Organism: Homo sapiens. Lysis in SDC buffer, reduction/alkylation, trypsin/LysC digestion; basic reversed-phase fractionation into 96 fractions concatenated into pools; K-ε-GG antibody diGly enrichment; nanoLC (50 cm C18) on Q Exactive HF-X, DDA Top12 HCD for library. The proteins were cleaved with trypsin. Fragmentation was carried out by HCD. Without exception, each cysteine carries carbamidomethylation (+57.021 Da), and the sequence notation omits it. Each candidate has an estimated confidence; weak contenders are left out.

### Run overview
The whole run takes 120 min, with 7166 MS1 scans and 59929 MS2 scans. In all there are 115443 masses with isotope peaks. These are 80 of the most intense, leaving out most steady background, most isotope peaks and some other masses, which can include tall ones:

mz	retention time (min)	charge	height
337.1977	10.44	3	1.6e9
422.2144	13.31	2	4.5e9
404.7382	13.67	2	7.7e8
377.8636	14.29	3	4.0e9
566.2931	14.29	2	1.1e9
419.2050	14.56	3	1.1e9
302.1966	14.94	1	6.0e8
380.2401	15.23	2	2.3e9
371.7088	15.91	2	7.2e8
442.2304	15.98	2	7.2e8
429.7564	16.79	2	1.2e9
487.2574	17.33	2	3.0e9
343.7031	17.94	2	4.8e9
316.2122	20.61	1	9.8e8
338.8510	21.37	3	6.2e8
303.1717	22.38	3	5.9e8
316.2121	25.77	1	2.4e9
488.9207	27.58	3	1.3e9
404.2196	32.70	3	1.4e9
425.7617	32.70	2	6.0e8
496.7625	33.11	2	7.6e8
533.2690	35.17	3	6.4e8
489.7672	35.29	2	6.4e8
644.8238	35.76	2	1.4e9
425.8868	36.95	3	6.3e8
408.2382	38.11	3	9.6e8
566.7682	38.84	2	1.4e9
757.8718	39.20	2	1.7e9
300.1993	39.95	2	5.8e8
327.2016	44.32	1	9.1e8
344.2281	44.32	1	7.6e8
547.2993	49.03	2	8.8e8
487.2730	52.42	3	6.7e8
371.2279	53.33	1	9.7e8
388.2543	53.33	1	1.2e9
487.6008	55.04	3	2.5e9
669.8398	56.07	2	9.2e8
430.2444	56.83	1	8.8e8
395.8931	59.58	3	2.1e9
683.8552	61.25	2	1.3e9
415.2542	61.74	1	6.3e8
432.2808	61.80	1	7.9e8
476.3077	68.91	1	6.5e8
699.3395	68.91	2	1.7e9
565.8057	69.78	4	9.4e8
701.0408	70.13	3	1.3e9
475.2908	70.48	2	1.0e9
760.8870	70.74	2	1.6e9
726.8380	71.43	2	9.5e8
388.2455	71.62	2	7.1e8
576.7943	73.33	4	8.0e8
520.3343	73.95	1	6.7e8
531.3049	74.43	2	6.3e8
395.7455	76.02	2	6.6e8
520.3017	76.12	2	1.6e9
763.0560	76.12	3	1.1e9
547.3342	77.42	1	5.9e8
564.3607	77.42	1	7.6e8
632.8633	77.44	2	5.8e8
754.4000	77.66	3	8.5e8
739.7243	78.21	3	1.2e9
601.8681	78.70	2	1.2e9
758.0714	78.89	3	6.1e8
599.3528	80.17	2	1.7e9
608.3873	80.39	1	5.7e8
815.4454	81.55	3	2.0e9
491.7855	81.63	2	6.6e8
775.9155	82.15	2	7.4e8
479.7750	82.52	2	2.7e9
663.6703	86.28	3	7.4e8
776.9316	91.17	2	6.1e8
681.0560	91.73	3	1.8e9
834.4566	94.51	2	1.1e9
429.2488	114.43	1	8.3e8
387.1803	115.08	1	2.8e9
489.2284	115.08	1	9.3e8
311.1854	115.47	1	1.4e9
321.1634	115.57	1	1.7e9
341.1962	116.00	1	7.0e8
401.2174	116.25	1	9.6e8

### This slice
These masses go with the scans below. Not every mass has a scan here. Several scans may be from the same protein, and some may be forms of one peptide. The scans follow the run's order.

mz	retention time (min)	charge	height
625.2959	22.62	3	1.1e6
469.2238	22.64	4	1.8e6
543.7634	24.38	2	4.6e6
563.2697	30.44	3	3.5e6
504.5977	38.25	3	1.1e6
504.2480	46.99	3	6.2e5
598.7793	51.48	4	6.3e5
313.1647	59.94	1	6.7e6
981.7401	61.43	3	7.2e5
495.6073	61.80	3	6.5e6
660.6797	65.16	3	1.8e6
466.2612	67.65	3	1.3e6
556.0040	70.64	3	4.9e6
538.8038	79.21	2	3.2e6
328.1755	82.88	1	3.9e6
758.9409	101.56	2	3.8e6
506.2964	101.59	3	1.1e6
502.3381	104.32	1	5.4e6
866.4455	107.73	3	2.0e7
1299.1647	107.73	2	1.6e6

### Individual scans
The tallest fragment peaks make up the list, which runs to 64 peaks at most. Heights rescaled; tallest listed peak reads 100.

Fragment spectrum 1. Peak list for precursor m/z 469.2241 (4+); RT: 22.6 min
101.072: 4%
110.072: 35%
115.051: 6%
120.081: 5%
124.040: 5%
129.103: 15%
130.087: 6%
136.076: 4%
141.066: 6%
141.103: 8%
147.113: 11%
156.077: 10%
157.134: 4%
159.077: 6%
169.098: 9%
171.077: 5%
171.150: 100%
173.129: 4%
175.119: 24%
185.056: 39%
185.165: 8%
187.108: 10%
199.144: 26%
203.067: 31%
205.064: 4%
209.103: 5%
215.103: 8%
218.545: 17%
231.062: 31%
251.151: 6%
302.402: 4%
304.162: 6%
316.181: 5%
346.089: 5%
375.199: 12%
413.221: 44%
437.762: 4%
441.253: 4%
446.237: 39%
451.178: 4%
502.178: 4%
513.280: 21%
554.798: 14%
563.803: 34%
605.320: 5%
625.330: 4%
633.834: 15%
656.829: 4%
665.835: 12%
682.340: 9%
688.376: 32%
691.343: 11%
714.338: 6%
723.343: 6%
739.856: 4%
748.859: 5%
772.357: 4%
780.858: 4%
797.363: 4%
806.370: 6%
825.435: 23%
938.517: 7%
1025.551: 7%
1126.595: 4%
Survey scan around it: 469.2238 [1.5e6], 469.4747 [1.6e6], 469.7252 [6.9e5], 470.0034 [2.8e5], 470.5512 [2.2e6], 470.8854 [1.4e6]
Interpreted peaks: y1 = 175.119; y2 = 304.162; y3 = 375.199; y4 = 446.237; y5 = 688.376; y6 = 825.435; y6^2 = 413.221; y7 = 938.517; y8 = 1025.551; y8^2 = 513.280; y9 = 1126.595; y9^2 = 563.803; y11^2 = 665.835; y12^2 = 723.343; y13^2 = 780.858; b2 = 199.144; y9-H2O^2 = 554.798; y11-CH4SO^2 = 633.834; y11-H2O^2 = 656.829; y12-CH4SO^2 = 691.343; y12-H2O^2 = 714.338; y13-CH4SO^2 = 748.859; a2 = 171.150; internal-VD-CO = 187.108; internal-DD-CO = 203.067; internal-GM(+15.99) = 205.064; internal-VD = 215.103; internal-DD = 231.062; internal-LH = 251.151; internal-DDD = 346.089; immonium H = 110.072
Putative peptide: VVDDDGM(+15.99)TSLHK(+114.04)AAER
Chance of being right: 0.99
Alternative assignments: none

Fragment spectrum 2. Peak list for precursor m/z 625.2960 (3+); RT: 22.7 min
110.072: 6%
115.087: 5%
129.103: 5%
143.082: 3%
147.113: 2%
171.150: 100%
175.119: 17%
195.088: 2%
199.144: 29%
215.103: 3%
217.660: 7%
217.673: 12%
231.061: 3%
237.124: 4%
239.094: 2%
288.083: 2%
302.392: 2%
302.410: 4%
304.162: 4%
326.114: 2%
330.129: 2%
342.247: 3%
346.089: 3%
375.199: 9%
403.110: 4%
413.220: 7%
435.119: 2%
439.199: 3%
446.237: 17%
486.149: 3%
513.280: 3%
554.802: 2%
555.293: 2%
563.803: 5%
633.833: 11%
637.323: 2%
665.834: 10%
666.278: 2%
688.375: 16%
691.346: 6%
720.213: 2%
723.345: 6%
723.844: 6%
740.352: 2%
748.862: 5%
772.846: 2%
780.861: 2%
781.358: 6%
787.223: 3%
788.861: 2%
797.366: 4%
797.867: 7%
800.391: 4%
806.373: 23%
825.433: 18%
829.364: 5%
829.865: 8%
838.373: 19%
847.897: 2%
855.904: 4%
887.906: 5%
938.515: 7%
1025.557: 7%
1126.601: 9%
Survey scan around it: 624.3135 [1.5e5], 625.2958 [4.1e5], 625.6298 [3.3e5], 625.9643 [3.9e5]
Same neutral mass as scan 1, at another charge and at about the same time. The peaks in common include scan 1's y7, y8, y8^2, y9, y9^2, y11^2, y12^2 and y13^2.
Interpreted peaks: y1 = 175.119; y2 = 304.162; y3 = 375.199; y4 = 446.237; y5 = 688.375; y6 = 825.433; y6^2 = 413.220; y7 = 938.515; y8 = 1025.557; y8^2 = 513.280; y9 = 1126.601; y9^2 = 563.803; y10^2 = 637.323; y11^2 = 665.834; y12^2 = 723.345; y13^2 = 780.861; y14^2 = 838.373; y15^2 = 887.906; b2 = 199.144; y9-H2O^2 = 554.802; y9-NH3^2 = 555.293; y11-CH4SO^2 = 633.833; y12-CH4SO^2 = 691.346; y13-CH4SO^2 = 748.862; y14-CH4SO^2 = 806.373; y14-H2O^2 = 829.364; y14-NH3^2 = 829.865; y15-CH4SO^2 = 855.904; a2 = 171.150; internal-AA-CO = 115.087; internal-AA = 143.082; internal-VD = 215.103; internal-DD = 231.061; internal-DDG = 288.083; internal-VDD = 330.129; internal-DDD = 346.089; internal-DDDG = 403.110; internal-DDGM(+15.99) = 435.119; immonium H = 110.072; y12^2 M+1 = 723.844
Putative peptide: VVDDDGM(+15.99)TSLHK(+114.04)AAER
Chance of being right: 0.99
Alternative assignments: none

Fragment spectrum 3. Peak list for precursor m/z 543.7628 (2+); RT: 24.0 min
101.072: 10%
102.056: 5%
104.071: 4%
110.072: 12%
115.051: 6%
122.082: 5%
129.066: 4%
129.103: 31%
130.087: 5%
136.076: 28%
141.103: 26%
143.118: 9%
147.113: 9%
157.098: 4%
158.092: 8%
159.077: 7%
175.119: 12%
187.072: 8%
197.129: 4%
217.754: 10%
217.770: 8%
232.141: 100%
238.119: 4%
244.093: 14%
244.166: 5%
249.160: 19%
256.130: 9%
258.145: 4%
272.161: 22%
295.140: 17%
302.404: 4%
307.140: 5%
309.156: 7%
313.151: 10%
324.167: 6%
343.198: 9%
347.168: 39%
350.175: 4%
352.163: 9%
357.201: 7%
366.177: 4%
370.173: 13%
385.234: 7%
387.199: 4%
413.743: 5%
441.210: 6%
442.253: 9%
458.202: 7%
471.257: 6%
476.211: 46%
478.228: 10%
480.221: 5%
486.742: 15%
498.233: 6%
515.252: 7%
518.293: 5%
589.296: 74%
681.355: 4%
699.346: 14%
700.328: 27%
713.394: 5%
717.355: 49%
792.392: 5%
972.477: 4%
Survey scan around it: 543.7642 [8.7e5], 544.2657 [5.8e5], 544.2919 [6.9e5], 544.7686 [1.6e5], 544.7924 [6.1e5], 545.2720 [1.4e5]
Interpreted peaks: nothing assigned
Putative peptide: unidentified

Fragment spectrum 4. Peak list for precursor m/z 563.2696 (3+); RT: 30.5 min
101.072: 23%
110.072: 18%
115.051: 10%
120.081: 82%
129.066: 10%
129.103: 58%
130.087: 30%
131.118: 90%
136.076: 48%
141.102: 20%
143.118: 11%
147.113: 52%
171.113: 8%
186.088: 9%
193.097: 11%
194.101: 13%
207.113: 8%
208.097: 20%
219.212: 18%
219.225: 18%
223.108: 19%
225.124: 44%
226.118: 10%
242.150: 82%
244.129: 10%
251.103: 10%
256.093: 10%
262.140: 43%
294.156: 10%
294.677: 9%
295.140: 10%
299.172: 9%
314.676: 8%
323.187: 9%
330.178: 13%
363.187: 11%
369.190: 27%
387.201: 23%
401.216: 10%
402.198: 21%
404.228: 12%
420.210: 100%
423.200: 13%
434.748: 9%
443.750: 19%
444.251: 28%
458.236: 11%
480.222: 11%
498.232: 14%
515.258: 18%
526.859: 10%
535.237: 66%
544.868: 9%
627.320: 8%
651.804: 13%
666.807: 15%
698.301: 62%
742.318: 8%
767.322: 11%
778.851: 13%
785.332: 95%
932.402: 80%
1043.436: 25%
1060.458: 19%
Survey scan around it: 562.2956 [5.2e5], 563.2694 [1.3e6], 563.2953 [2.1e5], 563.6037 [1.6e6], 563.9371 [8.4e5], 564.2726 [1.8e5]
Interpreted peaks: y1 = 147.113; y2 = 262.140; y3 = 363.187; y4 = 420.210; y5 = 535.237; y6 = 698.301; y7 = 785.332; y8 = 932.402; y9 = 1060.458; y10^2 = 651.804; b2 = 242.150; b3 = 299.172; b5^2 = 314.676; y1-H2O = 129.103; y1-NH3 = 130.087; y2-H2O = 244.129; y4-H2O = 402.198; y7-H2O = 767.322; y9-NH3 = 1043.436; y13-H2O^2 = 778.851; b2-NH3 = 225.124; internal-QG = 186.088; internal-SY-CO = 223.108; internal-SY = 251.103; internal-SK(+114.04) = 330.178; internal-GSK(+114.04)-H2O = 369.190; internal-GSK(+114.04) = 387.201; internal-SK(+114.04)Q = 458.236; internal-QGSK(+114.04) = 515.258; immonium Q = 101.072; immonium F = 120.081; immonium Y = 136.076
Putative peptide: IQGSK(+114.04)QFSYDGTDK
Chance of being right: 0.99
Alternative assignments: none

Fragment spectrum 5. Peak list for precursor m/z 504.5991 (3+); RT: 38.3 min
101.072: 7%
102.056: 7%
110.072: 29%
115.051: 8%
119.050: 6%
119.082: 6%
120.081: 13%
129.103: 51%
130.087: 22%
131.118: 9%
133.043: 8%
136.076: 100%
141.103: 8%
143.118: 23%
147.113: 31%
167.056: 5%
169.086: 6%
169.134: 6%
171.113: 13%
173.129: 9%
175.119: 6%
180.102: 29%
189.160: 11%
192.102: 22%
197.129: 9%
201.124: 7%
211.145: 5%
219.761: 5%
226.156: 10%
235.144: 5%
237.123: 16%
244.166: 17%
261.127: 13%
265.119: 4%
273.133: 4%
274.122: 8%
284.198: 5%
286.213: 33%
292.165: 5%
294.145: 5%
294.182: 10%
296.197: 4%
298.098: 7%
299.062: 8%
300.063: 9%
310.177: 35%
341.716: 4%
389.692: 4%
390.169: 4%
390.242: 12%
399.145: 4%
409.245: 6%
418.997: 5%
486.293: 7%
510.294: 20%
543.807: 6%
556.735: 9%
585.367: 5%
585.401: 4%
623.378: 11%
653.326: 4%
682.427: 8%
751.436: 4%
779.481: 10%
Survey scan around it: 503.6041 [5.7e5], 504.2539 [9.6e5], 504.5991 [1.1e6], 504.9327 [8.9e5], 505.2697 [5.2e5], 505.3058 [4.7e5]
Interpreted peaks: y1 = 147.113; y2 = 310.177; y3 = 409.245; y4 = 510.294; y5 = 623.378; y6 = 751.436; b2 = 261.127; b3 = 390.169; y1-H2O = 129.103; y1-NH3 = 130.087; y2-H2O = 292.165; b2-CH4SO = 197.129; immonium Q = 101.072; immonium E = 102.056; immonium Y = 136.076
Putative peptide: LM(+15.99)EEK(+114.04)QLTVYK
Chance of being right: 0.99
Alternative assignments: none

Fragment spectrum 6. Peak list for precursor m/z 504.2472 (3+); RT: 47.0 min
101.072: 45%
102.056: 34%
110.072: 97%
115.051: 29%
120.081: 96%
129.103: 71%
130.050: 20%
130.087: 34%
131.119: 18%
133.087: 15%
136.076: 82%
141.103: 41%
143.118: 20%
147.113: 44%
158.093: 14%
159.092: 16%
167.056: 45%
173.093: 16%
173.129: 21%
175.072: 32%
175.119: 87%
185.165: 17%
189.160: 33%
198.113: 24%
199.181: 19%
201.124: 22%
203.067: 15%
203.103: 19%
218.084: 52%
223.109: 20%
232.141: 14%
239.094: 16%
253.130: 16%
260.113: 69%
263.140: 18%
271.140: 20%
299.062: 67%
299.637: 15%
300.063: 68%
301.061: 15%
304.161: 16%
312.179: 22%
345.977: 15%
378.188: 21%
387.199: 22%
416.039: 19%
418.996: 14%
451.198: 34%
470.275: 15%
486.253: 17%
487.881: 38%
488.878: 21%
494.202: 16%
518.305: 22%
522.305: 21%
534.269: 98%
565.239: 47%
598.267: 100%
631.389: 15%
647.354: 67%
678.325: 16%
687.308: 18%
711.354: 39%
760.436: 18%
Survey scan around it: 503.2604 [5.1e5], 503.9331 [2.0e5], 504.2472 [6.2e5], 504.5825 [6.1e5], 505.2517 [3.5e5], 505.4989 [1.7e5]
Interpreted peaks: y1 = 175.119; y2 = 304.161; y3 = 451.198; y4 = 598.267; y4^2 = 299.637; y5 = 711.354; b2 = 203.067; b5 = 687.308; y1-NH3 = 158.093; y3-CH4SO = 387.199; y4-CH4SO = 534.269; y5-CH4SO = 647.354; y6-CH4SO = 760.436; a2 = 175.072; internal-NK(+114.04)L = 470.275; immonium Q = 101.072; immonium E = 102.056; immonium F = 120.081
Putative peptide: DSQNK(+114.04)LIFM(+15.99)ER
Chance of being right: 0.90
Alternative assignments: none

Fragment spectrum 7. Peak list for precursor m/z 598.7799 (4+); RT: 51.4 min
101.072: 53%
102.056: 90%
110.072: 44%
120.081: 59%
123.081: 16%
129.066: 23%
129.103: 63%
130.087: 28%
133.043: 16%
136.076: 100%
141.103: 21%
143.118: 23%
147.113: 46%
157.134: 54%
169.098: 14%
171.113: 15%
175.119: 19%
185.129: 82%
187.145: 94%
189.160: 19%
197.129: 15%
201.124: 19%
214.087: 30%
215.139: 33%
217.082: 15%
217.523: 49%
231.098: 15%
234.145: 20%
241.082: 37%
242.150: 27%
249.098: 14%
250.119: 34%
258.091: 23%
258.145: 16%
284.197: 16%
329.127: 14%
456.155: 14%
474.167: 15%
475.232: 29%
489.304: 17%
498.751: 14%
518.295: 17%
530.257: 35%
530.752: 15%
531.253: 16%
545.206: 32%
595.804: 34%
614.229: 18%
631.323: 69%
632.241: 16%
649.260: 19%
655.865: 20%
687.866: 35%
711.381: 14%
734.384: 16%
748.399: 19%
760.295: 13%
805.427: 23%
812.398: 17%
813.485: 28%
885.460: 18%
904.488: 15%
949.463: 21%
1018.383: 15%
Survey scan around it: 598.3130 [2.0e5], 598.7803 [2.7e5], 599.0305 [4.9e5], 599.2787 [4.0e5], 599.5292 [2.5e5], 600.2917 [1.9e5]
Interpreted peaks: y1 = 147.113; y3 = 518.295; y5 = 812.398; y6 = 949.463; y6^2 = 475.232; y8^2 = 595.804; y9^2 = 631.323; y10^2 = 687.866; b2 = 169.098; b3 = 329.127; b5 = 545.206; b6 = 632.241; b7 = 760.295; b9 = 1018.383; y1-H2O = 129.103; y1-NH3 = 130.087; y2-H2O = 258.145; y5-CH4SO = 748.399; y6-CH4SO = 885.460; y7-H2O^2 = 530.257; y7-NH3^2 = 530.752; y10-CH4SO^2 = 655.865; b6-H2O = 614.229; a2 = 141.103; internal-PCSE = 474.167; immonium Q = 101.072; immonium E = 102.056; immonium H = 110.072; immonium F = 120.081; immonium C(cam) = 133.043; y7-NH3^2 M+1 = 531.253
Putative peptide: APCSESQEELALQHFM(+15.99)K(+114.04)EK
Chance of being right: 0.98
Alternative assignments: none

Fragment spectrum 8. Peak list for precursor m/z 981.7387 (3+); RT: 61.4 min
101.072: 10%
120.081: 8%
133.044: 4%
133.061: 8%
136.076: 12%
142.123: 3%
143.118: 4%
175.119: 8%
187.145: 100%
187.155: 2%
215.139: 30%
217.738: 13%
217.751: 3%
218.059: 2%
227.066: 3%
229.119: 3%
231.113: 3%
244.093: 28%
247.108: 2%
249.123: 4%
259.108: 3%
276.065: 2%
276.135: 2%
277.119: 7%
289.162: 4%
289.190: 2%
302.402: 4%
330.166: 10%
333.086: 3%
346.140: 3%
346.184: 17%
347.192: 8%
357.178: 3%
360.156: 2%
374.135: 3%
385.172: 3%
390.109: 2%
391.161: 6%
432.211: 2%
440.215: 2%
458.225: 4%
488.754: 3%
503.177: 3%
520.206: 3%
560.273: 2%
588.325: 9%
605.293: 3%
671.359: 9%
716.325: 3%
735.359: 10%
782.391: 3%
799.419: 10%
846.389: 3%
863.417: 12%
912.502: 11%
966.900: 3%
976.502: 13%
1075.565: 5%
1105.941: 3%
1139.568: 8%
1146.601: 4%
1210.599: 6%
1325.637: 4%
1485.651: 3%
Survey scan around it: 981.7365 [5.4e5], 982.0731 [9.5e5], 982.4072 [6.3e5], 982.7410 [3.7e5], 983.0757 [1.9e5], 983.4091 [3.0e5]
Interpreted peaks: y1 = 175.119; y2 = 289.162; y3 = 346.184; y4 = 588.325; y5 = 735.359; y6 = 863.417; y6^2 = 432.211; y7 = 976.502; y7^2 = 488.754; y8 = 1139.568; y9 = 1210.599; y10 = 1325.637; y11 = 1485.651; b2 = 215.139; b3 = 330.166; b4 = 458.225; b5 = 605.293; y5-CH4SO = 671.359; y6-CH4SO = 799.419; y6-NH3 = 846.389; y7-CH4SO = 912.502; y8-CH4SO = 1075.565; y9-CH4SO = 1146.601; b4-H2O = 440.215; b6-H2O = 716.325; a2 = 187.145; internal-GC = 218.059; internal-ID = 229.119; internal-DQ = 244.093; internal-FE-CO = 249.123; internal-FE-H2O = 259.108; internal-CD = 276.065; internal-QF = 276.135; internal-FE = 277.119; internal-DGC = 333.086; internal-IDQ = 357.178; internal-CDN = 390.109; internal-DQF = 391.161; internal-DQFE = 520.206; immonium Q = 101.072; immonium F = 120.081; immonium C(cam) = 133.044; immonium Y = 136.076
Putative peptide: TIDQFEYDGCDNCDAYLQM(+15.99)K(+114.04)GNR
Chance of being right: 0.99
Alternative assignments: none

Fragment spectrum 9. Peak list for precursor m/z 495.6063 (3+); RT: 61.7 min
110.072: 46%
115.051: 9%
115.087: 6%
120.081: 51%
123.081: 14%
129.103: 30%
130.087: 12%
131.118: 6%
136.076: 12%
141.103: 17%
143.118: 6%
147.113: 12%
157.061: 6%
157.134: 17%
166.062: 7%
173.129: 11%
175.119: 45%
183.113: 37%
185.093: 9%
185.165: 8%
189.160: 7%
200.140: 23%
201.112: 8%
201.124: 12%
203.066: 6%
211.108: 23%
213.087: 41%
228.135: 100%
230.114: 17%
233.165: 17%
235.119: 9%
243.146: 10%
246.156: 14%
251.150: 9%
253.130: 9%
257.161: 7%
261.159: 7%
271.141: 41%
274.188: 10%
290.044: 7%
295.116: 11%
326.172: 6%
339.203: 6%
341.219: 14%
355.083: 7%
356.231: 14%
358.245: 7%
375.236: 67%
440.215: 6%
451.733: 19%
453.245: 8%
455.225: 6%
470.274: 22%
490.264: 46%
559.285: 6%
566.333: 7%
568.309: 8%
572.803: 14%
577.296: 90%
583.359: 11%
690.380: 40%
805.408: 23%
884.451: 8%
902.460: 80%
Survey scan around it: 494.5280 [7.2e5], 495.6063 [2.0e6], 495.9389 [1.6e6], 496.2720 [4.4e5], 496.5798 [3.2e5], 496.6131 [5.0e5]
Interpreted peaks: y1 = 175.119; y2 = 274.188; y3 = 375.236; y4 = 490.264; y5 = 577.296; y6 = 690.380; y7 = 805.408; y8 = 902.460; y8^2 = 451.733; y9^2 = 572.803; b2 = 228.135; b3 = 341.219; b4 = 583.359; y2-NH3 = 257.161; y5-H2O = 559.285; y8-H2O = 884.451; b2-NH3 = 211.108; b4-NH3 = 566.333; a2 = 200.140; internal-LS-CO = 173.129; internal-LS-H2O = 183.113; internal-PD-CO = 185.093; internal-LS = 201.124; internal-SD = 203.066; internal-PD = 213.087; internal-PDL = 326.172; internal-LK(+114.04) = 356.231; internal-K(+114.04)PD = 455.225; internal-NLK(+114.04) = 470.274; internal-LK(+114.04)PD = 568.309
Putative peptide: LNLK(+114.04)PDLSDTVR
Chance of being right: 0.99
Alternative assignments: none

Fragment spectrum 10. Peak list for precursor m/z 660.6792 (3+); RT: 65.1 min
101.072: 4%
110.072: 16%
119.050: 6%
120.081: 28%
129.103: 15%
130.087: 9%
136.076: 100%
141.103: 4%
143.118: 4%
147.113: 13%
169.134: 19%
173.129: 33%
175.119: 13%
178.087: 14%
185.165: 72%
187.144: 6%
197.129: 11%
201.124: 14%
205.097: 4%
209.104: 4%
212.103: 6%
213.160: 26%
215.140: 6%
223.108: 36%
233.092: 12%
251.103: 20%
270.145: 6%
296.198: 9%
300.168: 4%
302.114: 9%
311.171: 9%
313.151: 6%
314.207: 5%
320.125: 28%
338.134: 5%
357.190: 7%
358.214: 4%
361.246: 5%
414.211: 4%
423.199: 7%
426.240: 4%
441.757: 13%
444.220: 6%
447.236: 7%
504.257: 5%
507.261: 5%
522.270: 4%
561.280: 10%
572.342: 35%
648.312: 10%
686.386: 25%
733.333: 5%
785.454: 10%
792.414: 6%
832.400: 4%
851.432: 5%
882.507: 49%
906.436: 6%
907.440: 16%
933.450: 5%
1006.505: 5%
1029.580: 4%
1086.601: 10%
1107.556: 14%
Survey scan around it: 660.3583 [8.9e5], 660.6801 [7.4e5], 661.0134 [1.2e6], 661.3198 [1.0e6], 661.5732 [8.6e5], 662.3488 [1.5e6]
Interpreted peaks: y1 = 147.113; y3 = 361.246; y5 = 572.342; y6 = 686.386; y7 = 785.454; y8 = 882.507; y8^2 = 441.757; y9 = 1029.580; y10 = 1086.601; b2 = 251.103; b3 = 338.134; y1-H2O = 129.103; y1-NH3 = 130.087; b2-H2O = 233.092; b3-H2O = 320.125; b9-H2O = 933.450; a2 = 223.108; internal-PV-CO = 169.134; internal-SL-CO = 173.129; internal-TL-CO = 187.144; internal-PV = 197.129; internal-SL = 201.124; internal-GF = 205.097; internal-NP = 212.103; internal-TL = 215.140; internal-GK(+114.04) = 300.168; internal-PVN = 311.171; internal-PNT = 313.151; internal-GGK(+114.04) = 357.190; internal-GGK(+114.04)G = 414.211; internal-SGGK(+114.04) = 444.220; internal-K(+114.04)GF = 447.236; internal-GK(+114.04)GF = 504.257; internal-PVNPN = 522.270; immonium F = 120.081; immonium Y = 136.076
Putative peptide: YSSLSGGK(+114.04)GFPVNPNTLK
Chance of being right: 0.99
Alternative assignments: none

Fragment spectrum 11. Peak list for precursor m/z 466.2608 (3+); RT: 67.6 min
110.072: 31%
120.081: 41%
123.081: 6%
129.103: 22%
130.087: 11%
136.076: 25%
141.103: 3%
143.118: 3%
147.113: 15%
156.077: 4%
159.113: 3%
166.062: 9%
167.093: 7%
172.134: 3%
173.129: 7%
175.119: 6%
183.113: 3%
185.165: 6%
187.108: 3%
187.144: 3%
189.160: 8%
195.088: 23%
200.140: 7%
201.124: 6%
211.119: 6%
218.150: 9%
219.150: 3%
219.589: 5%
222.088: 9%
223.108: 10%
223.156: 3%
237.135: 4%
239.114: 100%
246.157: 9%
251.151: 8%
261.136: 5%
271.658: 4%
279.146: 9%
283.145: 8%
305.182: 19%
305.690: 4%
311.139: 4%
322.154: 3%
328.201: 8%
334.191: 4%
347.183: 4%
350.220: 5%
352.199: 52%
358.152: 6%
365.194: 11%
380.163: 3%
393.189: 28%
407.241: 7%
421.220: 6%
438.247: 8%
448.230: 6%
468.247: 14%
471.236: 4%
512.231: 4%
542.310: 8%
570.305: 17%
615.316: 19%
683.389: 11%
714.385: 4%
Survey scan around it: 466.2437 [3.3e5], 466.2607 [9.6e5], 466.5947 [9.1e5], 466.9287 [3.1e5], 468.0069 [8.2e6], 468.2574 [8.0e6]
Interpreted peaks: y1 = 147.113; y2 = 218.150; y3 = 305.182; y4 = 468.247; y5 = 615.316; y6 = 714.385; b3 = 350.220; b4 = 407.241; b5 = 570.305; b6 = 683.389; y1-H2O = 129.103; y1-NH3 = 130.087; y2-H2O = 200.140; y2-NH3 = 201.124; a2 = 185.165; a5 = 542.310; internal-HGY = 358.152; internal-HGYI = 471.236; immonium H = 110.072; immonium F = 120.081; immonium Y = 136.076
Putative peptide: LVHGYIVFYSAK
Chance of being right: 0.99
Alternative assignments: none

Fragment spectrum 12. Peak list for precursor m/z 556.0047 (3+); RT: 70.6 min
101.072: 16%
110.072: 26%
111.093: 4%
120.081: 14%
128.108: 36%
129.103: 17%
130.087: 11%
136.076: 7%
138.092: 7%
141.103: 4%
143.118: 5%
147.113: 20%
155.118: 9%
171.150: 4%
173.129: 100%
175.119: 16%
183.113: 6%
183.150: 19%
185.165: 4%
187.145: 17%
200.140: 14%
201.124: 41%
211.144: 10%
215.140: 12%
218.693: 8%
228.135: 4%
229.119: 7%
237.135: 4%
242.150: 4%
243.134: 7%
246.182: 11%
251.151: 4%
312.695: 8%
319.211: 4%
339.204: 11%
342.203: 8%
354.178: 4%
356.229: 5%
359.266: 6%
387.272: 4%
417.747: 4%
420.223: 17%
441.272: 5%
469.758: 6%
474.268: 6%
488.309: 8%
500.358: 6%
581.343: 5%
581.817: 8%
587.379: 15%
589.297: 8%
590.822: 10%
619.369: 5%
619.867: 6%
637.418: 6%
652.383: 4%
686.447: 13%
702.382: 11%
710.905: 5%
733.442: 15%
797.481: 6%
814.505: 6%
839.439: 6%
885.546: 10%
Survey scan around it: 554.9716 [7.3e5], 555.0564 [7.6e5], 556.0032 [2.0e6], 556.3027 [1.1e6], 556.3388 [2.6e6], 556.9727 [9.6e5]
Interpreted peaks: y1 = 147.113; y2 = 246.182; y3 = 359.266; y4 = 488.309; y5 = 587.379; y6 = 686.447; y7 = 814.505; y8 = 885.546; y12^2 = 733.442; b2 = 201.124; y1-H2O = 129.103; y1-NH3 = 130.087; y7-NH3 = 797.481; y10-H2O^2 = 619.369; b2-H2O = 183.113; b7-H2O^2 = 417.747; a2 = 173.129; internal-PL-CO = 183.150; internal-QV-CO = 200.140; internal-PL = 211.144; internal-EL-CO = 215.140; internal-QV = 228.135; internal-VE = 229.119; internal-LQ = 242.150; internal-EL = 243.134; internal-PLQ = 339.204; internal-VEL = 342.203; internal-VVEL = 441.272; internal-PLQK(+114.04) = 581.343; internal-PLQK(+114.04)A = 652.383; immonium Q = 101.072; y10-H2O^2 M+1 = 619.867
Putative peptide: VTPLQK(+114.04)AQVVELVK
Chance of being right: 0.99
Alternative assignments: none

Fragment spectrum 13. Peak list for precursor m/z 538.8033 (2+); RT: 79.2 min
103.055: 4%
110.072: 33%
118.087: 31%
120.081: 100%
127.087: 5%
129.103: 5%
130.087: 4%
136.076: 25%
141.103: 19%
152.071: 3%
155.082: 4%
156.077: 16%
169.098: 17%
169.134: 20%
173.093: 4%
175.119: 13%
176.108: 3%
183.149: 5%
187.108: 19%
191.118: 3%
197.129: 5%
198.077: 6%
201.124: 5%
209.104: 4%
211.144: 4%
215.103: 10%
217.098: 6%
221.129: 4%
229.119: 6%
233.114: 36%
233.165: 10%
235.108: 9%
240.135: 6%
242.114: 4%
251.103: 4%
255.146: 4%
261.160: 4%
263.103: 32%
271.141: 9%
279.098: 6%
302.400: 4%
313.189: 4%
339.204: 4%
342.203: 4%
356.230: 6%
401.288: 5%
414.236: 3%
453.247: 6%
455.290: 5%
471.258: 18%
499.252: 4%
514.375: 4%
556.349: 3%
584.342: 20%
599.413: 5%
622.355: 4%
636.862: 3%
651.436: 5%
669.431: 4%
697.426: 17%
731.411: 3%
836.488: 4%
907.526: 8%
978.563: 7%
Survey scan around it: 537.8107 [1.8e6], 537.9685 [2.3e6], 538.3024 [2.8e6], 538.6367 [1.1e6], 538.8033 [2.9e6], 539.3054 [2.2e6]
Interpreted peaks: y1 = 118.087; y2 = 233.114; b2 = 356.230; b3 = 471.258; b4 = 584.342; b5 = 697.426; y2-H2O = 215.103; b2-NH3 = 339.204; b3-H2O = 453.247; b6-NH3^2 = 414.236; a4 = 556.349; a5 = 669.431; internal-DII = 342.203; immonium F = 120.081
Putative peptide: LK(+114.04)DIIFDV
Chance of being right: 0.99
Alternative assignments: none

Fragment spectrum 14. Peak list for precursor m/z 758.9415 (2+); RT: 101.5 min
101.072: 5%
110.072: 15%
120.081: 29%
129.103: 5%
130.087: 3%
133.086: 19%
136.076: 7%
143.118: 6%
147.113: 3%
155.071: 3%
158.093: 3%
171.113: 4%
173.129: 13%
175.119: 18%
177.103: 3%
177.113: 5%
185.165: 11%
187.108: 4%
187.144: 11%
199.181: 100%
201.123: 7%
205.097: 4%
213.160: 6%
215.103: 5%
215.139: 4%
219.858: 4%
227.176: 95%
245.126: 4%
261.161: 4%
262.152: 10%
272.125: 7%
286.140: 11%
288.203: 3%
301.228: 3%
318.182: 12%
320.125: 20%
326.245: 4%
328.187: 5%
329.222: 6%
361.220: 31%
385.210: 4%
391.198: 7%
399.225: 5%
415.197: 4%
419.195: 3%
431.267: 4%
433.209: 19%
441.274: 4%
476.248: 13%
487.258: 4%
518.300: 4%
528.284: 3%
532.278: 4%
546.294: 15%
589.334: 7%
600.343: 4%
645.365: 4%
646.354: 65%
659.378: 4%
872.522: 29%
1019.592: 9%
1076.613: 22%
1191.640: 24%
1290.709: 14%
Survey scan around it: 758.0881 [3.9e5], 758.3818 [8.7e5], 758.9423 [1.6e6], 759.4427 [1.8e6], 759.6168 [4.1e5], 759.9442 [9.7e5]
Interpreted peaks: y1 = 175.119; y2 = 262.152; y3 = 361.220; y4 = 476.248; y5 = 589.334; y6 = 646.354; y8 = 872.522; y9 = 1019.592; y10 = 1076.613; y11 = 1191.640; y12 = 1290.709; b2 = 227.176; b3 = 326.245; b4 = 441.274; b6 = 645.365; y1-NH3 = 158.093; y2-NH3 = 245.126; a2 = 199.181; internal-LG-CO = 143.118; internal-LG = 171.113; internal-GF-CO = 177.103; internal-LV-CO = 185.165; internal-VS = 187.108; internal-GF = 205.097; internal-LV = 213.160; internal-VD = 215.103; internal-FL = 261.161; internal-VDG = 272.125; internal-GID = 286.140; internal-GFL = 318.182; internal-DGF = 320.125; internal-LVD = 328.187; internal-LVDG = 385.210; internal-LGID = 399.225; internal-VDGF = 419.195; internal-GFLL = 431.267; internal-DGFL = 433.209; immonium F = 120.081
Putative peptide: LLVDGFLLGIDVSR
Chance of being right: 0.99
Alternative assignments: none

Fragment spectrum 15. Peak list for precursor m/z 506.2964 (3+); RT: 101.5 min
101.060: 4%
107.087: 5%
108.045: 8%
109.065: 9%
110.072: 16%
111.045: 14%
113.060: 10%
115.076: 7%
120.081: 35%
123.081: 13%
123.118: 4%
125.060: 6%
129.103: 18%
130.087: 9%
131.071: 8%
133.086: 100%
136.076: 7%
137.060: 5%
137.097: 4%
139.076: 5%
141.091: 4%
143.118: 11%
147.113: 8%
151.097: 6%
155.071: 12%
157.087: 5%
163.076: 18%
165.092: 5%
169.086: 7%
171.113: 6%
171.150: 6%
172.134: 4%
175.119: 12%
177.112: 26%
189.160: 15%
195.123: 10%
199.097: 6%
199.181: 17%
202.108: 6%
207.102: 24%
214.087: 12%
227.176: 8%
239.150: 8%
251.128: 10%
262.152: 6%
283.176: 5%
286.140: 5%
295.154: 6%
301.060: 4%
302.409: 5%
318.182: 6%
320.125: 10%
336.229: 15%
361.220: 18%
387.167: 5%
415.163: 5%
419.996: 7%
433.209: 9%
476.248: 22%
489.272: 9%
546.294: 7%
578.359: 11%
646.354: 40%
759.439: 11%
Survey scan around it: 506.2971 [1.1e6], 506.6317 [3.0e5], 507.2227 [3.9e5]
Same neutral mass as scan 14, in a different charge state and at about the same time. Shared peaks include scan 14's b2, y1, y2, y3, y4 and y6.
Interpreted peaks: y1 = 175.119; y2 = 262.152; y3 = 361.220; y4 = 476.248; y6 = 646.354; y7 = 759.439; b2 = 227.176; a2 = 199.181; internal-GID = 286.140; internal-GFL = 318.182; internal-DGF = 320.125; internal-DGFL = 433.209; immonium F = 120.081
Putative peptide: LLVDGFLLGIDVSR
Chance of being right: 0.99
Alternative assignments: none

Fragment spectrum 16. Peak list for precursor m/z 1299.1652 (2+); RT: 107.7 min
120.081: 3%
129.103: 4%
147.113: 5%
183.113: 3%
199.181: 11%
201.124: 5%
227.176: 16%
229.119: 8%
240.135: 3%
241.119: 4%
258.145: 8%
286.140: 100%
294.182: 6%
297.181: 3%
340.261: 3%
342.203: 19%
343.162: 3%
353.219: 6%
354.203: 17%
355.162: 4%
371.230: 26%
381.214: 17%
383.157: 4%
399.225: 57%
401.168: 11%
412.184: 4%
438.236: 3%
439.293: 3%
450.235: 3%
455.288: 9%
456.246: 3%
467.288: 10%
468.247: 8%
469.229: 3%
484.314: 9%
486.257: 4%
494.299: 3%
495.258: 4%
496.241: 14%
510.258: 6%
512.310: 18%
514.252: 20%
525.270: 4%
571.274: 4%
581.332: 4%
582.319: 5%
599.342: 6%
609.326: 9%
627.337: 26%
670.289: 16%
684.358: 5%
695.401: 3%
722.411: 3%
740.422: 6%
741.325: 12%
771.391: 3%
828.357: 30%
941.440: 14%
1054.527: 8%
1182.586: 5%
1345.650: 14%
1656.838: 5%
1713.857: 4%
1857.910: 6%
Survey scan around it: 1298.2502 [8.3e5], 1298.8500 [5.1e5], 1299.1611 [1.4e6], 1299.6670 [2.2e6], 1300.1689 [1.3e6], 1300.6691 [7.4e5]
Interpreted peaks: y1 = 147.113; y2 = 294.182; y3 = 381.214; y4 = 510.258; y5 = 670.289; y6 = 741.325; y7 = 828.357; y8 = 941.440; y9 = 1054.527; y10 = 1182.586; y11 = 1345.650; y14 = 1656.838; y15 = 1713.857; y17 = 1857.910; b3 = 286.140; b4 = 399.225; b5 = 512.310; b6 = 627.337; b7 = 740.422; y1-H2O = 129.103; y13-H2O^2 = 771.391; b5-H2O = 494.299; b6-H2O = 609.326; b7-H2O = 722.411; a3 = 258.145; a4 = 371.230; a5 = 484.314; a6 = 599.342; internal-LS-H2O = 183.113; internal-LL-CO = 199.181; internal-LS = 201.124; internal-LL = 227.176; internal-DL = 229.119; internal-LLI = 340.261; internal-DLL = 342.203; internal-SGPT = 343.162; internal-DLLI = 455.288; immonium F = 120.081
Putative peptide: GDLLIDIGSGPTIYQLLSACESFK
Chance of being right: 0.99
Alternative assignments: none

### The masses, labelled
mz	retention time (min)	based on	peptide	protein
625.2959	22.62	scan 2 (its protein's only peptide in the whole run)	VVDDDGM(+15.99)TSLHK(+114.04)AAER	ANKRD39 (rests on one peptide)
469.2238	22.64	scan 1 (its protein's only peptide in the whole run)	VVDDDGM(+15.99)TSLHK(+114.04)AAER	ANKRD39 (rests on one peptide)
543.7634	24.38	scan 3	unlabelled	-
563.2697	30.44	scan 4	IQGSK(+114.04)QFSYDGTDK	PHLDB2
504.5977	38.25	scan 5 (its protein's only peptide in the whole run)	LM(+15.99)EEK(+114.04)QLTVYK	ZBTB11 (rests on one peptide)
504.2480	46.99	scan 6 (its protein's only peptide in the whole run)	DSQNK(+114.04)LIFM(+15.99)ER	RAPH1 (rests on one peptide)
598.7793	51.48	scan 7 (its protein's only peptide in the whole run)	APCSESQEELALQHFM(+15.99)K(+114.04)EK	TRAF1 (rests on one peptide)
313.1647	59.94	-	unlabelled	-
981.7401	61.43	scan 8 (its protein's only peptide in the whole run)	TIDQFEYDGCDNCDAYLQM(+15.99)K(+114.04)GNR	SUPT4H1 (rests on one peptide)
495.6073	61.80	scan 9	LNLK(+114.04)PDLSDTVR	ATP8B2
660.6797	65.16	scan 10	YSSLSGGK(+114.04)GFPVNPNTLK	PHLDB2
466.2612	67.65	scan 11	LVHGYIVFYSAK	ARHGAP35
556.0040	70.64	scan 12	VTPLQK(+114.04)AQVVELVK	ATP8B2 (or a close relative)
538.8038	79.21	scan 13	LK(+114.04)DIIFDV	RLIG1
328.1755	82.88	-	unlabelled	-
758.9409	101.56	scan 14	LLVDGFLLGIDVSR	ARHGAP35
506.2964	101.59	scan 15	LLVDGFLLGIDVSR	ARHGAP35
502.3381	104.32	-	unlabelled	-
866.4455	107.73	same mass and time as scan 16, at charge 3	GDLLIDIGSGPTIYQLLSACESFK	NNMT
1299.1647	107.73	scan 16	GDLLIDIGSGPTIYQLLSACESFK	NNMT

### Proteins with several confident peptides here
- Scans 4 and 10: 2 peptides of Pleckstrin homology-like domain family B member 2 (PHLDB2, Q86SQ0). These scans cover residues 88-101 and 811-828 of its 1253 residues.
- Scans 9 and 12: 2 peptides of Phospholipid-transporting ATPase ID (ATP8B2, P98198). These scans cover residues 808-821 and 1108-1119 of its 1209 residues. 1 of the peptides could also come from a close relative.
- Scans 11, 14 and 15: 2 peptides of Rho GTPase-activating protein 35 (ARHGAP35, Q9NRY4). These scans cover residues 155-168 and 851-862 of its 1499 residues.